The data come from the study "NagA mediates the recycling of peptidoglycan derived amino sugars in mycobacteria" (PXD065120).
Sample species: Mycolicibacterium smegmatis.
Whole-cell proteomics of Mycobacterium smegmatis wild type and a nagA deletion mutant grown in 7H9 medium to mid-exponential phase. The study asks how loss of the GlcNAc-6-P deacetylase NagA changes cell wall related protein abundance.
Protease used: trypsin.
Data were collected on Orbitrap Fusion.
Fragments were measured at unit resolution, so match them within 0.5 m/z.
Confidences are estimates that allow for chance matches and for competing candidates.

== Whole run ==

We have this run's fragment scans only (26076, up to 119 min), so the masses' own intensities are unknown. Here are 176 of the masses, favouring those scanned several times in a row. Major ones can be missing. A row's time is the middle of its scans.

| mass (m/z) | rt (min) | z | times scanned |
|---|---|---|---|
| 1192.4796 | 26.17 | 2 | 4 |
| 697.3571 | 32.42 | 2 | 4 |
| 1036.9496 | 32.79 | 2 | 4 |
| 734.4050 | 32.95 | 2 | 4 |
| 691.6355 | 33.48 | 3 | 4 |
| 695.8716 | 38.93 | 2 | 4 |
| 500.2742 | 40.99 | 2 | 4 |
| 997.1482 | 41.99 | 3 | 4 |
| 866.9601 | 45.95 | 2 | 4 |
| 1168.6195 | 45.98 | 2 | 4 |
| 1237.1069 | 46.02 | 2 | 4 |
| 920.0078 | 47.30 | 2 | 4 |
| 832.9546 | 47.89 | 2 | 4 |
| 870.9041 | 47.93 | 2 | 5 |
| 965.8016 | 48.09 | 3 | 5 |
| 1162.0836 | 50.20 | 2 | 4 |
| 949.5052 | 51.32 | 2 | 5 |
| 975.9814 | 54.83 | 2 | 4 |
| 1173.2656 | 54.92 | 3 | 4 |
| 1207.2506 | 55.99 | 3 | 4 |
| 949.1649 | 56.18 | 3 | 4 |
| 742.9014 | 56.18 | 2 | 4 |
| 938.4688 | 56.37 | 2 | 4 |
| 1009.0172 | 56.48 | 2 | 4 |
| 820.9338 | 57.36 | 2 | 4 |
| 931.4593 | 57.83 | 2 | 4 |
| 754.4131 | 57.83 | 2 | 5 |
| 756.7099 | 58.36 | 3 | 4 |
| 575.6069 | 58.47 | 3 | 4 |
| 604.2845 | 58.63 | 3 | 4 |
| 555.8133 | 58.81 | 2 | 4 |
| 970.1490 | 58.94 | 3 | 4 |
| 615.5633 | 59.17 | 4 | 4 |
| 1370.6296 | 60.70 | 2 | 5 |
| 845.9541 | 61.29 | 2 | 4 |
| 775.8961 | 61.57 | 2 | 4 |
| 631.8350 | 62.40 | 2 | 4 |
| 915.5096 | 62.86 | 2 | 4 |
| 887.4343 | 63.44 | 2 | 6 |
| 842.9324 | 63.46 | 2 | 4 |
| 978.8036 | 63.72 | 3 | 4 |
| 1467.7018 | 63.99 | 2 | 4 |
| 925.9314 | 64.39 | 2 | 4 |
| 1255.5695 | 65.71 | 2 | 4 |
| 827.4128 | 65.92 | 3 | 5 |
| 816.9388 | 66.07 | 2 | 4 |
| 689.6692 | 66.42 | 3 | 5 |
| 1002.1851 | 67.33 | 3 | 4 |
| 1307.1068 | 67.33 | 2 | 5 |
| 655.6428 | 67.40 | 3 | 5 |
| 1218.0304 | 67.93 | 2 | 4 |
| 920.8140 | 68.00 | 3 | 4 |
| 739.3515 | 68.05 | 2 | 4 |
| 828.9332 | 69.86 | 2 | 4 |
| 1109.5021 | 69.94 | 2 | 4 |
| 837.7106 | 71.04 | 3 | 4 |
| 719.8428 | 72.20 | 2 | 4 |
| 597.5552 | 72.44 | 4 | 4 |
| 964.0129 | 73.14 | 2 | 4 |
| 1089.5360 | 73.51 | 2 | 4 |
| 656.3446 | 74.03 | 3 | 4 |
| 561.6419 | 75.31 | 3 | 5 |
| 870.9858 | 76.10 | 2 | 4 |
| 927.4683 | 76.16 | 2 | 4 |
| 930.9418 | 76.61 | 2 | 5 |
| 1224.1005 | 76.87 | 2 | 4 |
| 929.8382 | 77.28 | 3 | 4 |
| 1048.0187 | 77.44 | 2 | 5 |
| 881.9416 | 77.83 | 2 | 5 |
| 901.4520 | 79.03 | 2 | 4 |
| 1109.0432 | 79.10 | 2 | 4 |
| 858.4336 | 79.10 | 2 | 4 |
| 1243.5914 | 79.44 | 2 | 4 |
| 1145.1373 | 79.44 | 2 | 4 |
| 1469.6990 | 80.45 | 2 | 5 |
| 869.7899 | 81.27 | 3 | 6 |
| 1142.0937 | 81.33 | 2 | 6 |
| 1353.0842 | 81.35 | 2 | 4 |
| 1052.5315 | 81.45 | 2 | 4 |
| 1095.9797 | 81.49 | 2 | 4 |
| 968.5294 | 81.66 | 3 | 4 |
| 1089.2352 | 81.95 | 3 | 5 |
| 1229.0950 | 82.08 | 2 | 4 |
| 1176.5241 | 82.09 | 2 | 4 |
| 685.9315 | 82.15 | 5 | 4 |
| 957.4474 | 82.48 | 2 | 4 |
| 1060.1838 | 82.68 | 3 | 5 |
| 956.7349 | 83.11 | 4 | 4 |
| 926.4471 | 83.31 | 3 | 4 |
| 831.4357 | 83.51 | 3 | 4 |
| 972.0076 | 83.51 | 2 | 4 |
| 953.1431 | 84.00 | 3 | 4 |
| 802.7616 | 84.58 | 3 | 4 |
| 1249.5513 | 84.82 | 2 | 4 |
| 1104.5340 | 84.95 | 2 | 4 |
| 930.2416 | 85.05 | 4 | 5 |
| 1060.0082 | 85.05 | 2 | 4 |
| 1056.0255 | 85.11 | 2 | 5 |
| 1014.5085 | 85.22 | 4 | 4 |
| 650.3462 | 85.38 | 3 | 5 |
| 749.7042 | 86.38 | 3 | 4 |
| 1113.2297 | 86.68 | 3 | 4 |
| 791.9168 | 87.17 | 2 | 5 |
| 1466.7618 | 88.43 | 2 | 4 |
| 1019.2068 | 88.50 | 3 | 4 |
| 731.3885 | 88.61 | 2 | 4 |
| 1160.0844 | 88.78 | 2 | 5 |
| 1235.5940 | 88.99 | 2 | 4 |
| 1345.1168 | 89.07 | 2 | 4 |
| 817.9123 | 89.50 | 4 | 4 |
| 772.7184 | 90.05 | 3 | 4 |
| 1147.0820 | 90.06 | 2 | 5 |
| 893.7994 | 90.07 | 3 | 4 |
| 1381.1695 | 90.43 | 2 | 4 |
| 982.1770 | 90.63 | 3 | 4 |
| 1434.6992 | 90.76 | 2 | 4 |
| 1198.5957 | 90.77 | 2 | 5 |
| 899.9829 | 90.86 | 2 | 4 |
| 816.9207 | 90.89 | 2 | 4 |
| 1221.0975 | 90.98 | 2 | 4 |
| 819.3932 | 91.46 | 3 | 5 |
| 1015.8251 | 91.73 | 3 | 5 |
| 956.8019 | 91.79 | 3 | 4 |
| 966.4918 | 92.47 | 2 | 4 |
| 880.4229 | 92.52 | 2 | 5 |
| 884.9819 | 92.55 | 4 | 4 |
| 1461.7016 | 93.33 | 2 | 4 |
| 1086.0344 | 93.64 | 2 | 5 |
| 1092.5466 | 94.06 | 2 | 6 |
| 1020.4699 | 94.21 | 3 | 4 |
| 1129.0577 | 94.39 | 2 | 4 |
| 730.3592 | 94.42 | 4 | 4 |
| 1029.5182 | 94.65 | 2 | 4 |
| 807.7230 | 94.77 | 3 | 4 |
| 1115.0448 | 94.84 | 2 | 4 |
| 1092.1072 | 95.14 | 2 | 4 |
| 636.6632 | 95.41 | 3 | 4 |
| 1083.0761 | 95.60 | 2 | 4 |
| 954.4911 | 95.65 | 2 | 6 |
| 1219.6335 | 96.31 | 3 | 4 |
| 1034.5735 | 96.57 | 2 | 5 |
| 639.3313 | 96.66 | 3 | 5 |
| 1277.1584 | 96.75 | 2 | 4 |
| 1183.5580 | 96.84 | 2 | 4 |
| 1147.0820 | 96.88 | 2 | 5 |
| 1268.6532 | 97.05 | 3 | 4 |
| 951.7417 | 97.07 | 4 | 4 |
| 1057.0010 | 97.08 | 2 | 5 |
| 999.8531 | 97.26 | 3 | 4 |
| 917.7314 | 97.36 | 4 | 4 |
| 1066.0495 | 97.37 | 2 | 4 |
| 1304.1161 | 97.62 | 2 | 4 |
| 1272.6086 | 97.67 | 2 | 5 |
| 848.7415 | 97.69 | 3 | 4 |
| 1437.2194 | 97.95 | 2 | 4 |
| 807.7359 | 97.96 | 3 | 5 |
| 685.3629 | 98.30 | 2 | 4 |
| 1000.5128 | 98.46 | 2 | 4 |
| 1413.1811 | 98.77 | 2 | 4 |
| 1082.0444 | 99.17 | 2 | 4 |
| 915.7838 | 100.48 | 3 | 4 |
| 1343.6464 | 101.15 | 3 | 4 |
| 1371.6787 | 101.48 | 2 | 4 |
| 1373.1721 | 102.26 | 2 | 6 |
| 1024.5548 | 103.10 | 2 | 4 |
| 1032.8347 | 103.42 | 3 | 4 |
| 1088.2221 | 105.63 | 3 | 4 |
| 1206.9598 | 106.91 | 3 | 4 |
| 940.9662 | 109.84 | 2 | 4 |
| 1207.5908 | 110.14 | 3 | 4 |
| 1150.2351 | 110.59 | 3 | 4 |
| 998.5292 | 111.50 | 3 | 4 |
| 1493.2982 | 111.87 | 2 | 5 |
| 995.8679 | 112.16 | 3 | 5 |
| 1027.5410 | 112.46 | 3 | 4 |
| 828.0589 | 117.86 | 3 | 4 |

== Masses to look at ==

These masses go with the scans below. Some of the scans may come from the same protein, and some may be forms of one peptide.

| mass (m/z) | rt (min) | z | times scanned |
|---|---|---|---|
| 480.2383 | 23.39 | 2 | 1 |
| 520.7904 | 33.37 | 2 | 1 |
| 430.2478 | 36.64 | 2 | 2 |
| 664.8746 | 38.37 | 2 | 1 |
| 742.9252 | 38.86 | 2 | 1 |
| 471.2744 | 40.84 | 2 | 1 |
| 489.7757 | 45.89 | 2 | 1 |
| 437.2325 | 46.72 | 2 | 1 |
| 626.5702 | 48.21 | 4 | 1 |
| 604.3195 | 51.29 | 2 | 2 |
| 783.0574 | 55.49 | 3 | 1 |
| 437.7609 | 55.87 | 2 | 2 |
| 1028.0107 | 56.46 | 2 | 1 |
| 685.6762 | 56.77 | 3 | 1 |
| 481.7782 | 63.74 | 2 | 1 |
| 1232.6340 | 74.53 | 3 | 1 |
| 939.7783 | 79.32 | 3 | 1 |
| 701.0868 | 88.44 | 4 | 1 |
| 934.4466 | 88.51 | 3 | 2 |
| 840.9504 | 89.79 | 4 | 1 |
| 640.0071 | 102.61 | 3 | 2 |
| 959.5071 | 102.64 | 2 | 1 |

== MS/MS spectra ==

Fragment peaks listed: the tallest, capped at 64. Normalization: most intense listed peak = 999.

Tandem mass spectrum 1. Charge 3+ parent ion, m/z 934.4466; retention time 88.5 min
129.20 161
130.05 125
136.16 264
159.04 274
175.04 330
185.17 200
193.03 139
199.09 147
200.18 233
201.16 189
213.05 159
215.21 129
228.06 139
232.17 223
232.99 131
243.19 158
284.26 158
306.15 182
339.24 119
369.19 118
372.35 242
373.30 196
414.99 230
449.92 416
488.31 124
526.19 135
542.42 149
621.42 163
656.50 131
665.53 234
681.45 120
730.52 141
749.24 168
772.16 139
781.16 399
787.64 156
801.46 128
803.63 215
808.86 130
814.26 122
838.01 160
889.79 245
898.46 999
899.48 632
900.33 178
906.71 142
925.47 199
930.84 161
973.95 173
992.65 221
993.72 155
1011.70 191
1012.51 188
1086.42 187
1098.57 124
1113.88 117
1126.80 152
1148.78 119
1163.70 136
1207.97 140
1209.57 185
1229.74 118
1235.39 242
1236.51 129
Matches:
#1 FWGDENRPAWAETMVIPGHEFVGR: 0.99
From: Erythritol/L-threitol dehydrogenase (eltD, A0QXD8)
Marked peaks:
175.04,y1
232.17,y2
801.46,y7
898.46,y8
449.92,y8++
1011.70,y9
1148.78,y20++
749.24,b6
730.52,b12++
781.16,b13++
215.21,y2-NH3
306.15,a2
621.42,y11++ or b10-H2O++
772.16,y14++ or b13-H2O++
159.04,immonium W
899.48,y8 13C

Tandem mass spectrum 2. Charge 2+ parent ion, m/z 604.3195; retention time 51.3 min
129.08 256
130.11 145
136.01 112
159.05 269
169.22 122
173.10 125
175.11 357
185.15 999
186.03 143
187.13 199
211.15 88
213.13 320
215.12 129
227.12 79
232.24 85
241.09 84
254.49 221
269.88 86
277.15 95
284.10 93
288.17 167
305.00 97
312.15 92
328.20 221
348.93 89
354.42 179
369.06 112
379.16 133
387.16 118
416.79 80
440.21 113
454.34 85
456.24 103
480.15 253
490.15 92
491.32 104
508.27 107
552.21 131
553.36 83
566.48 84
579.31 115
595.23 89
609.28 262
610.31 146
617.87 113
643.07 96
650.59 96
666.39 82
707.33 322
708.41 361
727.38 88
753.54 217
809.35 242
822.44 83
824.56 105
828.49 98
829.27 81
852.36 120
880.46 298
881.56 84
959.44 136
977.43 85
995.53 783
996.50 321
Matches:
#1 LVDATVETFGR: 0.99
From: 2-deoxy-D-gluconate 3-dehydrogenase (MSMEG_4117, A0QZR1)
Marked peaks:
175.11,y1
232.24,y2
379.16,y3
480.15,y4
609.28,y5
708.41,y6
809.35,y7
880.46,y8
995.53,y9
213.13,b2
328.20,b3
215.12,y2-NH3
977.43,y9-H2O
185.15,a2
595.23,parent-H2O++
881.56,y8 13C
996.50,y9 13C

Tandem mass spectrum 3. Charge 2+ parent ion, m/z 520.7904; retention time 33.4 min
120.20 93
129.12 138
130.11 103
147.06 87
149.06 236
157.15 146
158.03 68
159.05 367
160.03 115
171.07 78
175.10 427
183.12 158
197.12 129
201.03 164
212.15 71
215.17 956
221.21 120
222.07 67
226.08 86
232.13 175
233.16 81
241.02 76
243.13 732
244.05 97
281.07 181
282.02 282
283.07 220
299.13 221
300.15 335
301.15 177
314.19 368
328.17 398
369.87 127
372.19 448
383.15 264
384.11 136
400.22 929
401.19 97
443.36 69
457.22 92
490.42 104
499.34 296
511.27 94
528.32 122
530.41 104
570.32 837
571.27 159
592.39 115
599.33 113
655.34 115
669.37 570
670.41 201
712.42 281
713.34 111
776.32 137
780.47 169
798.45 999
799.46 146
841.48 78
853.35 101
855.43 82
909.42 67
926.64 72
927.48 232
Matches:
#1 LEEVAVPQR: 0.99
From: Erythritol/L-threitol dehydrogenase (eltD, A0QXD8)
Marked peaks:
175.10,y1
400.22,y3
499.34,y4
570.32,y5
669.37,y6
798.45,y7
927.48,y8
243.13,b2
372.19,b3
157.15,y1-H2O
383.15,y3-NH3
780.47,y7-H2O
909.42,y8-H2O
215.17,a2
443.36,a4
401.19,y3 13C
571.27,y5 13C
670.41,y6 13C
799.46,y7 13C

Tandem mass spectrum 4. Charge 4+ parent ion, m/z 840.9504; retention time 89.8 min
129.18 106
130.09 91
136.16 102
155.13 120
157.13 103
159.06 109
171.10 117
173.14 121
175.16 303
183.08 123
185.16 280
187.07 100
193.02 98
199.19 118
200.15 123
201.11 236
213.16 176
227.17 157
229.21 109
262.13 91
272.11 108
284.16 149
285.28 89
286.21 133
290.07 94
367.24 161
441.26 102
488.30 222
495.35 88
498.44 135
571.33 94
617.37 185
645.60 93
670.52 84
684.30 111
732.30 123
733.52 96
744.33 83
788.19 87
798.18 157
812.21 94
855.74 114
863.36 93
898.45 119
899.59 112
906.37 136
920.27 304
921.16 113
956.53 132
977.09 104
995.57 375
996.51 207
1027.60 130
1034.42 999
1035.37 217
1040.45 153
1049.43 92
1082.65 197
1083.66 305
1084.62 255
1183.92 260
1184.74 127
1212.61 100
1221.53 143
Matches:
#1 IGAPRPYAESRPLTISELDLADPGPDELLVR: 0.90
From: Zinc-type alcohol dehydrogenase (E subunit) AdhE (adhE1, I7F4P5)
Marked peaks:
175.16,y1
744.33,y6
898.45,y8
995.57,y9
498.44,y9++
1083.66,y30+++
171.10,b2
495.35,b5
812.21,b15++
855.74,b16++
920.27,b17++
1034.42,b19++
1183.92,b22++
157.13,y1-H2O
136.16,immonium Y
996.51,y9 13C

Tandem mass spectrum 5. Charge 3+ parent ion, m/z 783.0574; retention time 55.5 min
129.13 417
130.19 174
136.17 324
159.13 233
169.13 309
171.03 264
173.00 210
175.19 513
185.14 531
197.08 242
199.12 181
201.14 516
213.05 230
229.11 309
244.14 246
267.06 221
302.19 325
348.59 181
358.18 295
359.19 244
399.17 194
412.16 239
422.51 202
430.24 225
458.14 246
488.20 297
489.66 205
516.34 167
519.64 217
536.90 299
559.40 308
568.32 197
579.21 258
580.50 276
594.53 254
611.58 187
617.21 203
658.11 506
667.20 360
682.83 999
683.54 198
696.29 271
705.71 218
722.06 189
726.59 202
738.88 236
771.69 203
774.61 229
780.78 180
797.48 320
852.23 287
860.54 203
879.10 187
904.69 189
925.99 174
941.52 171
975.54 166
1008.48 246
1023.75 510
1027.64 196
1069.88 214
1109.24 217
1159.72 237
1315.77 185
Matches:
#1 DGEPVFHHLGVSGFATHAVVDR: 0.99
From: Zinc-type alcohol dehydrogenase (E subunit) AdhE (adhE1, I7F4P5)
Marked peaks:
175.19,y1
559.40,y5
696.29,y6
797.48,y7
536.90,y10++
1159.72,y11
580.50,y11++
1315.77,y13
852.23,y16++
1023.75,y19++
682.83,y19+++
173.00,b2
302.19,b3
399.17,b4
667.20,b13++
774.61,y15-H2O++
658.11,b13-H2O++ or y13++

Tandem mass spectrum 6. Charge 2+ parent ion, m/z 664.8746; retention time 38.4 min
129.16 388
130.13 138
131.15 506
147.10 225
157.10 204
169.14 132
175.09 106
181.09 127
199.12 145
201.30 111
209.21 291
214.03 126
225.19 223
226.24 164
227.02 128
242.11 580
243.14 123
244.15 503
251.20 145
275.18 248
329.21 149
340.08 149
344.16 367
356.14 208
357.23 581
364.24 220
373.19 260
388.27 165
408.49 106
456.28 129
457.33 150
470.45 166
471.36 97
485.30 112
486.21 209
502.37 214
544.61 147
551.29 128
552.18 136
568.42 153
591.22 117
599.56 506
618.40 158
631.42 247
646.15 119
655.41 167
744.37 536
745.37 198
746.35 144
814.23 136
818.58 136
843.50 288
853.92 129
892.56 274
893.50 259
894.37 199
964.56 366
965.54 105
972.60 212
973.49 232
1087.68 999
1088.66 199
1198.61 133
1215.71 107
Matches:
#1 IQDEVLENLKK: 0.99
From: KanY protein (MSMEI_6117, I7FUI2)
Marked peaks:
147.10,y1
275.18,y2
388.27,y3
502.37,y4
631.42,y5
744.37,y6
843.50,y7
972.60,y8
1087.68,y9
1215.71,y10
242.11,b2
357.23,b3
486.21,b4
129.16,y1-H2O
485.30,y4-NH3
1198.61,y10-NH3
599.56,y10-H2O++
225.19,b2-NH3
340.08,b3-NH3
329.21,a3
745.37,y6 13C
1088.66,y9 13C

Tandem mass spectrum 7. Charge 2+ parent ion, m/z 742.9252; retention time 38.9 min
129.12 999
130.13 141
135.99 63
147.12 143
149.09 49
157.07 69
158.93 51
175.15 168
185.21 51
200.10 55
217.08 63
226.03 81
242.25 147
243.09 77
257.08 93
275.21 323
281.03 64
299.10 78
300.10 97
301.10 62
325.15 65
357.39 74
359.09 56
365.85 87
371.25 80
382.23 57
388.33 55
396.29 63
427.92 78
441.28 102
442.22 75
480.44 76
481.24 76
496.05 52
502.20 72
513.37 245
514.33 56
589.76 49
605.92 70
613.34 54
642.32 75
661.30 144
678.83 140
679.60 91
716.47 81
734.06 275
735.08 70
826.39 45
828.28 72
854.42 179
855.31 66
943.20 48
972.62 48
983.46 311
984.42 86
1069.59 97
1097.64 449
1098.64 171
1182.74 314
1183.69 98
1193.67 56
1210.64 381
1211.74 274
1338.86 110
Against scan 6, the neutral mass is about 156.10 Da heavier. Shared peaks include that scan's y1, y2, y3, y4 and y8. Shifted by that mass: scan 6's b3 to 513.37 (b4 here), b4 to 642.32 (b5 here).
Matches:
#1 RIQDEVLENLKK: 0.99
From: KanY protein (MSMEI_6117, I7FUI2)
Marked peaks:
147.12,y1
275.21,y2
388.33,y3
502.20,y4
972.62,y8
513.37,b4
642.32,b5
854.42,b7
983.46,b8
1097.64,b9
1210.64,b10
1338.86,b11
257.08,y2-H2O
613.34,y5-H2O
1193.67,b10-NH3
129.12,a1
242.25,a2
371.25,y3-NH3 or b6++
1069.59,y9-H2O or a9
734.06,parent-H2O++
514.33,b4 13C
855.31,b7 13C
984.42,b8 13C
1098.64,b9 13C
1211.74,b10 13C

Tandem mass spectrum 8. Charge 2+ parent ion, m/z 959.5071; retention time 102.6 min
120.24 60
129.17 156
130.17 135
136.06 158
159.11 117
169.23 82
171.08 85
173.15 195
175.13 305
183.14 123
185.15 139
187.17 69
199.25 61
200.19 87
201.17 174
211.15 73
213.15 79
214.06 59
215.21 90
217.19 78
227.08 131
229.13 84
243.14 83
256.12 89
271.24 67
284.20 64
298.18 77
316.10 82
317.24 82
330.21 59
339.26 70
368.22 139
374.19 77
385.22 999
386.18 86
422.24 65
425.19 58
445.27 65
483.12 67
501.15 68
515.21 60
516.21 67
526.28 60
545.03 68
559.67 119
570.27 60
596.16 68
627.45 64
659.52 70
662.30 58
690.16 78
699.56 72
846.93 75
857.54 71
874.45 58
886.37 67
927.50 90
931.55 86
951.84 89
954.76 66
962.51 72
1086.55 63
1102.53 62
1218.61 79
Matches:
#1 SIDELLERPFFADPLR: 0.90
From: Lipid transfer protein or keto acyl-CoA thiolase Ltp4 (MSMEI_5762, I7GF46)
Marked peaks:
175.13,y1
385.22,y3
962.51,y8
559.67,y9++
201.17,b2
316.10,b3
445.27,b4
271.24,y2-NH3
368.22,y3-NH3
183.14,b2-H2O
298.18,b3-H2O
173.15,a2
120.24,immonium F
386.18,y3 13C

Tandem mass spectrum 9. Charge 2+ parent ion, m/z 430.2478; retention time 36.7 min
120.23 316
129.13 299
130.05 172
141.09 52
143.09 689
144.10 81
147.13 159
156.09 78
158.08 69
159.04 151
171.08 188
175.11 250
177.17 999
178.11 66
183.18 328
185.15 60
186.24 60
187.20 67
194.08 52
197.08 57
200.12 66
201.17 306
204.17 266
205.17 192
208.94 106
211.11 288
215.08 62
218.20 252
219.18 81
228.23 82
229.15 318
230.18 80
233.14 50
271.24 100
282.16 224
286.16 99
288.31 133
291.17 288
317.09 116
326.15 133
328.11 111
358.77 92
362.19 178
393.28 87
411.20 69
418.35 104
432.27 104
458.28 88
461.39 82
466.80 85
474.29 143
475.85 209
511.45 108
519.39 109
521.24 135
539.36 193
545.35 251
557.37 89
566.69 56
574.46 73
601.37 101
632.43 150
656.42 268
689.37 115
Matches:
#1 GLDLVASGK: 0.99
From: Erythritol/L-threitol dehydrogenase (eltD, A0QXD8)
Marked peaks:
147.13,y1
204.17,y2
291.17,y3
362.19,y4
461.39,y5
574.46,y6
689.37,y7
171.08,b2
286.16,b3
656.42,b7
129.13,y1-H2O
186.24,y2-H2O
187.20,y2-NH3
557.37,y6-NH3
143.09,a2

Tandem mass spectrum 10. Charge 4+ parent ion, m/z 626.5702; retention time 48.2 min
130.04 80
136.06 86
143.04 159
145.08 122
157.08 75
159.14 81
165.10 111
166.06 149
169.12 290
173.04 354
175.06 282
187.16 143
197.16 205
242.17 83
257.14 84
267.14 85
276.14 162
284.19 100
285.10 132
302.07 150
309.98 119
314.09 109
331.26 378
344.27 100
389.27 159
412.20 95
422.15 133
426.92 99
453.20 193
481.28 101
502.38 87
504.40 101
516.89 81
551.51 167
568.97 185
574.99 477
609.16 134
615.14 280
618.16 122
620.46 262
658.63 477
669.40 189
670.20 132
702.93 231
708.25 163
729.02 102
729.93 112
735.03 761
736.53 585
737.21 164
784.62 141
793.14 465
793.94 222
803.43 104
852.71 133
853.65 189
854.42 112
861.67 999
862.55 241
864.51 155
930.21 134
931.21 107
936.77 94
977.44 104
Against scan 5, the neutral mass is about 156.10 Da heavier. Recurring here: that scan's b2, b3 and y1. Moved by the same mass, divided by the ion's charge: scan 5's y10++ to 615.14 (y11++ here), y11++ to 658.63 (y12++ here), y16++ to 930.21 (y17++ here), y19+++ to 735.03 (y20+++ here).
Matches:
#1 DGEPVFHHLGVSGFATHAVVDRR: 0.99
From: Zinc-type alcohol dehydrogenase (E subunit) AdhE (adhE1, I7F4P5)
Marked peaks:
175.06,y1
331.26,y2
426.92,y7++
615.14,y11++
658.63,y12++
708.25,y13++
736.53,y14++
793.14,y15++
861.67,y16++
574.99,y16+++
930.21,y17++
735.03,y20+++
173.04,b2
302.07,b3
516.89,b9++
157.08,y1-H2O
145.08,a2

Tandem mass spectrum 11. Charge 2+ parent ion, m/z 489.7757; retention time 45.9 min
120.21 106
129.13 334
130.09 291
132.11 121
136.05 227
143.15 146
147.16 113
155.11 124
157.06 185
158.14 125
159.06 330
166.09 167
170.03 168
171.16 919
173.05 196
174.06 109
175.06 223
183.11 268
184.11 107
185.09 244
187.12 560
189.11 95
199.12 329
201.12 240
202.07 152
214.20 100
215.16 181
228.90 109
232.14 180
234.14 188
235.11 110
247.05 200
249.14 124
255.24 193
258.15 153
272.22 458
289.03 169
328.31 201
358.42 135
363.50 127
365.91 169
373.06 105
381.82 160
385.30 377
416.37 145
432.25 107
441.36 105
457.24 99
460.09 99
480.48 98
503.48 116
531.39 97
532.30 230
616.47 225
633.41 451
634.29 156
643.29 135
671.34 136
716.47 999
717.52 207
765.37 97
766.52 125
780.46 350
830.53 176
Matches:
#1 VVM(+15.99)TFLPR: 0.99
From: Zinc-type alcohol dehydrogenase (E subunit) AdhE (adhE1, I7F4P5)
Marked peaks:
175.06,y1
272.22,y2
385.30,y3
532.30,y4
633.41,y5
780.46,y6
199.12,b2
171.16,a2
120.21,immonium F
634.29,y5 13C

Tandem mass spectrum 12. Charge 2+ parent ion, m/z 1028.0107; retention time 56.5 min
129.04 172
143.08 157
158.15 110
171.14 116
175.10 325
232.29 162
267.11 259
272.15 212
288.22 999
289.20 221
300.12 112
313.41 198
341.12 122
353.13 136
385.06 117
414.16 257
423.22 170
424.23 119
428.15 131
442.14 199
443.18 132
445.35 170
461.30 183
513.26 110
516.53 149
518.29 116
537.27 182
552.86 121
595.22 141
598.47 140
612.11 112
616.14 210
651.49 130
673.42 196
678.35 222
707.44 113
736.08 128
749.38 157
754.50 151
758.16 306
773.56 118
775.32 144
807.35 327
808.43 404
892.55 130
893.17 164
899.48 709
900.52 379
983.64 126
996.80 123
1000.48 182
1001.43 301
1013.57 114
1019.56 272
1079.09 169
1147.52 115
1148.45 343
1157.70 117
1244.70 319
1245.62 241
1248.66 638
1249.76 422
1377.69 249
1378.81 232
Matches:
#1 AAELGVHETFTPEQAADLR: 0.99
From: Zinc-type alcohol dehydrogenase (E subunit) AdhE (adhE1, I7F4P5)
Marked peaks:
175.10,y1
288.22,y2
673.42,y6
899.48,y8
1000.48,y9
1147.52,y10
1248.66,y11
1377.69,y12
758.16,y13++
892.55,y16++
143.08,b2
272.15,b3
442.14,b5
678.35,b7
807.35,b8
158.15,y1-NH3
414.16,a5
513.26,a6
900.52,y8 13C
1249.76,y11 13C
1378.81,y12 13C

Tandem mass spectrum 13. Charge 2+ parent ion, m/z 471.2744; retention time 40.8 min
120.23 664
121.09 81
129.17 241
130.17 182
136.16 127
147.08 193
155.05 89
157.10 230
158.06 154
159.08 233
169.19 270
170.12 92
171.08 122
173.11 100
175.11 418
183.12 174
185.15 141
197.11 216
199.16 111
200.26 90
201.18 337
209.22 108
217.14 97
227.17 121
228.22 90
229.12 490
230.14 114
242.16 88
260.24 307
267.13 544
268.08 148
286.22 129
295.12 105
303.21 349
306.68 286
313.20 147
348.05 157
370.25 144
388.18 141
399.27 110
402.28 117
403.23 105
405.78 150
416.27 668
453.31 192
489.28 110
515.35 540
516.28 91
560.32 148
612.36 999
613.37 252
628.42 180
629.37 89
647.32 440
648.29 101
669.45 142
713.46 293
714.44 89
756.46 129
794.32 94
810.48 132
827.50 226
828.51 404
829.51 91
Matches:
#1 IDTPVLGAR: 0.99
From: Lipid transfer protein or keto acyl-CoA thiolase Ltp4 (MSMEI_5762, I7GF46)
Marked peaks:
175.11,y1
303.21,y3
416.27,y4
515.35,y5
612.36,y6
306.68,y6++
713.46,y7
828.51,y8
229.12,b2
157.10,y1-H2O
810.48,y8-H2O
201.18,a2
399.27,y4-NH3 or a4
516.28,y5 13C
613.37,y6 13C
714.44,y7 13C
829.51,y8 13C

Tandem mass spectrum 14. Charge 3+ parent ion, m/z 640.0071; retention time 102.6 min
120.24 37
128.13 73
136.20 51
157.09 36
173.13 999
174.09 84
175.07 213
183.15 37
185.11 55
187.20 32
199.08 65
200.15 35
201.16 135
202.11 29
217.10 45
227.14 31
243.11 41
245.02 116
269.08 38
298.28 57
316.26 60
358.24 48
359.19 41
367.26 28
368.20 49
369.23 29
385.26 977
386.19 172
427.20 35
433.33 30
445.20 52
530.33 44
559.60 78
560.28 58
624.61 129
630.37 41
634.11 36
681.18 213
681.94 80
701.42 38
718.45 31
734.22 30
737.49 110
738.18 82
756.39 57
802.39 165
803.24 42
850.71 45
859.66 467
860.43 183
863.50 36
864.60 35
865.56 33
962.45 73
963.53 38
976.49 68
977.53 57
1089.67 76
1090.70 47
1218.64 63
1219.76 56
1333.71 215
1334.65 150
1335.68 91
The same neutral mass as scan 8, at another charge and at about the same time. The peaks in common include scan 8's b2, b3, b4, y1, y3 and y8.
Matches:
#1 SIDELLERPFFADPLR: 0.99
From: Lipid transfer protein or keto acyl-CoA thiolase Ltp4 (MSMEI_5762, I7GF46)
Marked peaks:
175.07,y1
385.26,y3
718.45,y6
433.33,y7++
962.45,y8
624.61,y10++
681.18,y11++
737.49,y12++
802.39,y13++
859.66,y14++
201.16,b2
316.26,b3
445.20,b4
157.09,y1-H2O
367.26,y3-H2O
183.15,b2-H2O
427.20,b4-H2O
173.13,a2
120.24,immonium F
386.19,y3 13C
963.53,y8 13C

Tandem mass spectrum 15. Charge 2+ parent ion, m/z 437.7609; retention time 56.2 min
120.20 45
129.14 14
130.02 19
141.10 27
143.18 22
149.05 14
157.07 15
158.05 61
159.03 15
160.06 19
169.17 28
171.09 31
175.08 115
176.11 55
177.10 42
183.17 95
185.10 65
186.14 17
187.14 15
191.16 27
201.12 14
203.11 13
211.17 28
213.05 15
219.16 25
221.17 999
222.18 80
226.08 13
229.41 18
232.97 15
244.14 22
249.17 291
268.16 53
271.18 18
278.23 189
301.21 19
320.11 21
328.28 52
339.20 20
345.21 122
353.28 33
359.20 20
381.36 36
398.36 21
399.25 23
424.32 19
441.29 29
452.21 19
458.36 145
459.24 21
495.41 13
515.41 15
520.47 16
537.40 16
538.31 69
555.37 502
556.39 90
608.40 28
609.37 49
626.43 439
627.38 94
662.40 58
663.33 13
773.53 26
Matches:
#1 TFAPLGLR: 0.99
From: KanY protein (MSMEI_6117, I7FUI2)
Marked peaks:
175.08,y1
345.21,y3
458.36,y4
555.37,y5
278.23,y5++
626.43,y6
773.53,y7
249.17,b2
320.11,b3
158.05,y1-NH3
328.28,y3-NH3
441.29,y4-NH3
538.31,y5-NH3
608.40,y6-H2O
609.37,y6-NH3
399.25,b4-H2O
221.17,a2
120.20,immonium F
459.24,y4 13C
556.39,y5 13C
627.38,y6 13C

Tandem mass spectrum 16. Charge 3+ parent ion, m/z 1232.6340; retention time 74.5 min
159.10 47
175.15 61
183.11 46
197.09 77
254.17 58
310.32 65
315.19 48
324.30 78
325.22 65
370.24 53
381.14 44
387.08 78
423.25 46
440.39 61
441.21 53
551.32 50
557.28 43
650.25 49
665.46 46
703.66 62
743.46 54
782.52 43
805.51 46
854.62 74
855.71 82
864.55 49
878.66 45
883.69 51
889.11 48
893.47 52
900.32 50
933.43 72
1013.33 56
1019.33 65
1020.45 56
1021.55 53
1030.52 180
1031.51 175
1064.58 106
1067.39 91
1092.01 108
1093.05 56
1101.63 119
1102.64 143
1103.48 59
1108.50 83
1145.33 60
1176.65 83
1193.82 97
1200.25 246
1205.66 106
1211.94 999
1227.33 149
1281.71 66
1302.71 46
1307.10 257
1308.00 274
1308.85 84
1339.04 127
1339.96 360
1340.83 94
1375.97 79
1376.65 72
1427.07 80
Matches:
#1 ATVDVAGHTVIEKDANSSLVSNWTVAPAGTGSSVNLK: 0.90
From: KanY protein (MSMEI_6117, I7FUI2)
Marked peaks:
324.30,y6++
805.51,y8
1030.52,y11
1101.63,y12
551.32,y12++
387.08,b4
557.28,b6
1064.58,b11
1193.82,b12
1108.50,b34+++
254.17,b3-H2O
1308.00,y26-H2O++ or y26-NH3++
159.10,immonium W

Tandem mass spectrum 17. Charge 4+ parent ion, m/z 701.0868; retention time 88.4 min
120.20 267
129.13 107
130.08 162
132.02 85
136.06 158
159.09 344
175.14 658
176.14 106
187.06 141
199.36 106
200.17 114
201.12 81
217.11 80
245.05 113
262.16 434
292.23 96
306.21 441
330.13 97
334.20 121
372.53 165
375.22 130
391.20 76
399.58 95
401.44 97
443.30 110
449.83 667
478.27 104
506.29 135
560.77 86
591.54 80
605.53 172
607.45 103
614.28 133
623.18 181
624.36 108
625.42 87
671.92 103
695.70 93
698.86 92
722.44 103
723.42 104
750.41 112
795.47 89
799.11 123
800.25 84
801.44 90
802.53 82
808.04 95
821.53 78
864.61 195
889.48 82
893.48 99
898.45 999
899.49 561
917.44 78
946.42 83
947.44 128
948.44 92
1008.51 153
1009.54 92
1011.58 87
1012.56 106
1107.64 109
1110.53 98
Same neutral mass as scan 1, in a different charge state and at about the same time. Shared peaks include that scan's y1, y7, y8, y8++ and y9.
Matches:
#1 FWGDENRPAWAETMVIPGHEFVGR: 0.99
From: Erythritol/L-threitol dehydrogenase (eltD, A0QXD8)
Marked peaks:
175.14,y1
478.27,y4
607.45,y5
801.44,y7
401.44,y7++
898.45,y8
449.83,y8++
1011.58,y9
1110.53,y10
671.92,y12++
334.20,b2
391.20,b3
506.29,b4
306.21,a2
120.20,immonium F
159.09,immonium W
899.49,y8 13C

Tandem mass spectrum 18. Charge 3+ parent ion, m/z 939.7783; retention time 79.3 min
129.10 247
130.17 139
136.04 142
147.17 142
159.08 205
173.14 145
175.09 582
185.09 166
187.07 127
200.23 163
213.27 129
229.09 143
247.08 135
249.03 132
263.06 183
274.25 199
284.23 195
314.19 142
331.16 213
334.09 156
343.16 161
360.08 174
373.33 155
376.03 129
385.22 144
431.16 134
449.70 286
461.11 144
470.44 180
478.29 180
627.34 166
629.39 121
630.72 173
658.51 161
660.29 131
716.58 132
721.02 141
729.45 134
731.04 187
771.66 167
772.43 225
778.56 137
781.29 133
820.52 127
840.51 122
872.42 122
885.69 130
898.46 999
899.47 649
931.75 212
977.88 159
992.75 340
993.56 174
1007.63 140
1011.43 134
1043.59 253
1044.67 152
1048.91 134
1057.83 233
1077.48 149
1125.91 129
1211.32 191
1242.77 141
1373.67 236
Against scan 17, the neutral mass is about 15.99 Da heavier. The peaks in common include that scan's b2, y1, y4, y8, y8++ and y9.
Matches:
#1 FWGDENRPAWAETM(+15.99)VIPGHEFVGR: 0.90
From: Erythritol/L-threitol dehydrogenase (eltD, A0QXD8)
Marked peaks:
175.09,y1
331.16,y3
478.29,y4
898.46,y8
449.70,y8++
1011.43,y9
629.39,y11++
1242.77,y22++
334.09,b2
314.19,y3-NH3
159.08,immonium W
899.47,y8 13C

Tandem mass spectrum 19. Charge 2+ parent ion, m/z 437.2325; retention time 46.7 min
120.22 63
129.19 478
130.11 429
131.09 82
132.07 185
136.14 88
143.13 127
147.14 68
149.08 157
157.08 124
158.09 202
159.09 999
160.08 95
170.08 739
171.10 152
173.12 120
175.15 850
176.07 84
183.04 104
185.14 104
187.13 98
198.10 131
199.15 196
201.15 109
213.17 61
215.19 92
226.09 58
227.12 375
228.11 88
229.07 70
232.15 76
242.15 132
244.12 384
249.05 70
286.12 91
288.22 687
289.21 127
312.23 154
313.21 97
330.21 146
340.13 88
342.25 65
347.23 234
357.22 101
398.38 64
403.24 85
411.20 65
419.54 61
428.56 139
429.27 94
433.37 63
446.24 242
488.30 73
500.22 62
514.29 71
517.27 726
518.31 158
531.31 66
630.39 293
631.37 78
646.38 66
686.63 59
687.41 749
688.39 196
Matches:
#1 WGIAVGDR: 0.99
From: Erythritol/L-threitol dehydrogenase (eltD, A0QXD8)
Marked peaks:
175.15,y1
347.23,y3
446.24,y4
517.27,y5
630.39,y6
687.41,y7
244.12,b2
357.22,b3
158.09,y1-NH3
330.21,y3-NH3
500.22,y5-NH3
226.09,b2-H2O
411.20,b4-NH3
518.31,y5 13C
631.37,y6 13C
688.39,y7 13C

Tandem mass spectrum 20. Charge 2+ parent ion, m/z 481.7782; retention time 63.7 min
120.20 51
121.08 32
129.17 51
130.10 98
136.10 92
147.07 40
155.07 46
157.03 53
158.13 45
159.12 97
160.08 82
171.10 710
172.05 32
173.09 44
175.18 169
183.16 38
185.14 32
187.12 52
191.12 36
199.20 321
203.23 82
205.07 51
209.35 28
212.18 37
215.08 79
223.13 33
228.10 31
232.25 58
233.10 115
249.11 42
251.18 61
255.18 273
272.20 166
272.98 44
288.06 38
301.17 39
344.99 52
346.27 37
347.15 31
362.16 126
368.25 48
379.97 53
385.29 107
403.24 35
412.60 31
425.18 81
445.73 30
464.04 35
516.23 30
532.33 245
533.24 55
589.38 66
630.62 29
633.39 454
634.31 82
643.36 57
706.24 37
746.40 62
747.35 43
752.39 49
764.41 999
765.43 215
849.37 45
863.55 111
Against scan 11, the neutral mass is about 15.99 Da lighter. Recurring here: scan 11's b2, y1, y2, y3, y4 and y5. Moved by the same mass: scan 11's y6 to 764.41.
Matches:
#1 VVMTFLPR: 0.99
From: Zinc-type alcohol dehydrogenase (E subunit) AdhE (adhE1, I7F4P5)
Marked peaks:
175.18,y1
272.20,y2
385.29,y3
532.33,y4
633.39,y5
764.41,y6
863.55,y7
199.20,b2
255.18,y2-NH3
368.25,y3-NH3
746.40,y6-H2O
171.10,a2
403.24,a4
120.20,immonium F
533.24,y4 13C
634.31,y5 13C
765.43,y6 13C

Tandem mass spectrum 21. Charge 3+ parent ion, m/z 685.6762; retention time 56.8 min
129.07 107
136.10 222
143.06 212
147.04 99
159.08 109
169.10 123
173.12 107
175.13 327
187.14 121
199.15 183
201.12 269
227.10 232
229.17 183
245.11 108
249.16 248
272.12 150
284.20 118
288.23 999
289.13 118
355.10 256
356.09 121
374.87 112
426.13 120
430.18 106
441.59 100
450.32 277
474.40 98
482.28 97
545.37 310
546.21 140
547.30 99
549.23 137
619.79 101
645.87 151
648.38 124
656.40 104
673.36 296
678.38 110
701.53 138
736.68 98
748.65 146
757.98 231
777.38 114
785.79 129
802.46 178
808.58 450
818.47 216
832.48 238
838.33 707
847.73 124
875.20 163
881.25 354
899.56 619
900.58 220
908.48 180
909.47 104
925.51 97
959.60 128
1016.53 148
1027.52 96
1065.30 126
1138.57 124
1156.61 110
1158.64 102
Same neutral mass as scan 12, at another charge and at about the same time. The peaks in common include that scan's b2, b3, b7, y1, y2, y6, y8 and y13++.
Matches:
#1 AAELGVHETFTPEQAADLR: 0.99
From: Zinc-type alcohol dehydrogenase (E subunit) AdhE (adhE1, I7F4P5)
Marked peaks:
175.13,y1
288.23,y2
474.40,y4
545.37,y5
673.36,y6
802.46,y7
899.56,y8
450.32,y8++
757.98,y13++
143.06,b2
272.12,b3
678.38,b7
908.48,b9
1156.61,b11
1138.57,b11-H2O
546.21,y5 13C
900.58,y8 13C
909.47,b9 13C

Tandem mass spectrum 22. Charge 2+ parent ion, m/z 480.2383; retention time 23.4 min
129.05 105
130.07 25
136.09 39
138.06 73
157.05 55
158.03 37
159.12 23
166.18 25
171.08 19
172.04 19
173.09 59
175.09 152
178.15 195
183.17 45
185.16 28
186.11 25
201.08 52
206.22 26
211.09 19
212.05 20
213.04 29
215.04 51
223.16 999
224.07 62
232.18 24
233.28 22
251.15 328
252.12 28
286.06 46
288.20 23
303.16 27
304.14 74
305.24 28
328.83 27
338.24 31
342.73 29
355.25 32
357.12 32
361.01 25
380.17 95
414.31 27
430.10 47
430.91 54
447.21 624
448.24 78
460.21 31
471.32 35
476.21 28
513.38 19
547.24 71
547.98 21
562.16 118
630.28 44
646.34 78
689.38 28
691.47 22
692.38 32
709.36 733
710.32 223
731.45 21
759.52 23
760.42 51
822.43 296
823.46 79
Matches:
#1 HIFDGSAGR: 0.99
From: Lipid transfer protein or keto acyl-CoA thiolase Ltp4 (MSMEI_5762, I7GF46)
Marked peaks:
175.09,y1
232.18,y2
303.16,y3
447.21,y5
562.16,y6
709.36,y7
822.43,y8
251.15,b2
513.38,b4
157.05,y1-H2O
380.17,b3-H2O
223.16,a2
448.24,y5 13C
823.46,y8 13C

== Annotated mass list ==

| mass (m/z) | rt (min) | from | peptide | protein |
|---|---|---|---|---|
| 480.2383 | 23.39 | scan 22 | HIFDGSAGR | Lipid transfer protein or keto acyl-CoA thiolase Ltp4 (I7GF46) |
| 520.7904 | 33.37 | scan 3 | LEEVAVPQR | eltD |
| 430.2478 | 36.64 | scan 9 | GLDLVASGK | eltD |
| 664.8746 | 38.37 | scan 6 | IQDEVLENLKK | KanY protein (I7FUI2) |
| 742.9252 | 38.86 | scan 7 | RIQDEVLENLKK | KanY protein (I7FUI2) |
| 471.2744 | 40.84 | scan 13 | IDTPVLGAR | Lipid transfer protein or keto acyl-CoA thiolase Ltp4 (I7GF46) |
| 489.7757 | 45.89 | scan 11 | VVM(+15.99)TFLPR | adhE1 |
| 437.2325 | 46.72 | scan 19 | WGIAVGDR | eltD |
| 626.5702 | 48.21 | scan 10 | DGEPVFHHLGVSGFATHAVVDRR | adhE1 |
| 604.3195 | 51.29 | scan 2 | LVDATVETFGR | 2-deoxy-D-gluconate 3-dehydrogenase (A0QZR1) |
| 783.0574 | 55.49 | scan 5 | DGEPVFHHLGVSGFATHAVVDR | adhE1 |
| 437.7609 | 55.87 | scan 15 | TFAPLGLR | KanY protein (I7FUI2) |
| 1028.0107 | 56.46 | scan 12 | AAELGVHETFTPEQAADLR | adhE1 |
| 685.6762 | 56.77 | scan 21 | AAELGVHETFTPEQAADLR | adhE1 |
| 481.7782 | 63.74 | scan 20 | VVMTFLPR | adhE1 |
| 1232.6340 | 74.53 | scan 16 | ATVDVAGHTVIEKDANSSLVSNWTVAPAGTGSSVNLK | KanY protein (I7FUI2) |
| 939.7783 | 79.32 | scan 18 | FWGDENRPAWAETM(+15.99)VIPGHEFVGR | eltD |
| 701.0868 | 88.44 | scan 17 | FWGDENRPAWAETMVIPGHEFVGR | eltD |
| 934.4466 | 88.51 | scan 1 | FWGDENRPAWAETMVIPGHEFVGR | eltD |
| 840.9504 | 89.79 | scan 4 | IGAPRPYAESRPLTISELDLADPGPDELLVR | adhE1 |
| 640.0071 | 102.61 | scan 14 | SIDELLERPFFADPLR | Lipid transfer protein or keto acyl-CoA thiolase Ltp4 (I7GF46) |
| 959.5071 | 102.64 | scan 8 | SIDELLERPFFADPLR | Lipid transfer protein or keto acyl-CoA thiolase Ltp4 (I7GF46) |

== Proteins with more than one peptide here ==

- Scans 1, 3, 9, 17, 18 and 19: 4 peptides of Erythritol/L-threitol dehydrogenase (eltD, A0QXD8). These scans cover residues 22-30, 58-81, 93-100 and 344-352 of its 362 residues.
- Scans 4, 5, 10, 11, 12, 20 and 21: 5 peptides of Zinc-type alcohol dehydrogenase (E subunit) AdhE (adhE1, I7F4P5). These scans cover residues 11-41, 88-95, 132-154 and 231-249 of its 363 residues.
- Scans 6, 7, 15 and 16: 4 peptides of KanY protein (MSMEI_6117, I7FUI2). These scans cover residues 70-106 and 122-141 of its 145 residues.
- Scans 8, 13, 14 and 22: 3 peptides of Lipid transfer protein or keto acyl-CoA thiolase Ltp4 (MSMEI_5762, I7GF46). These scans cover residues 187-202, 241-249 and 326-334 of its 357 residues.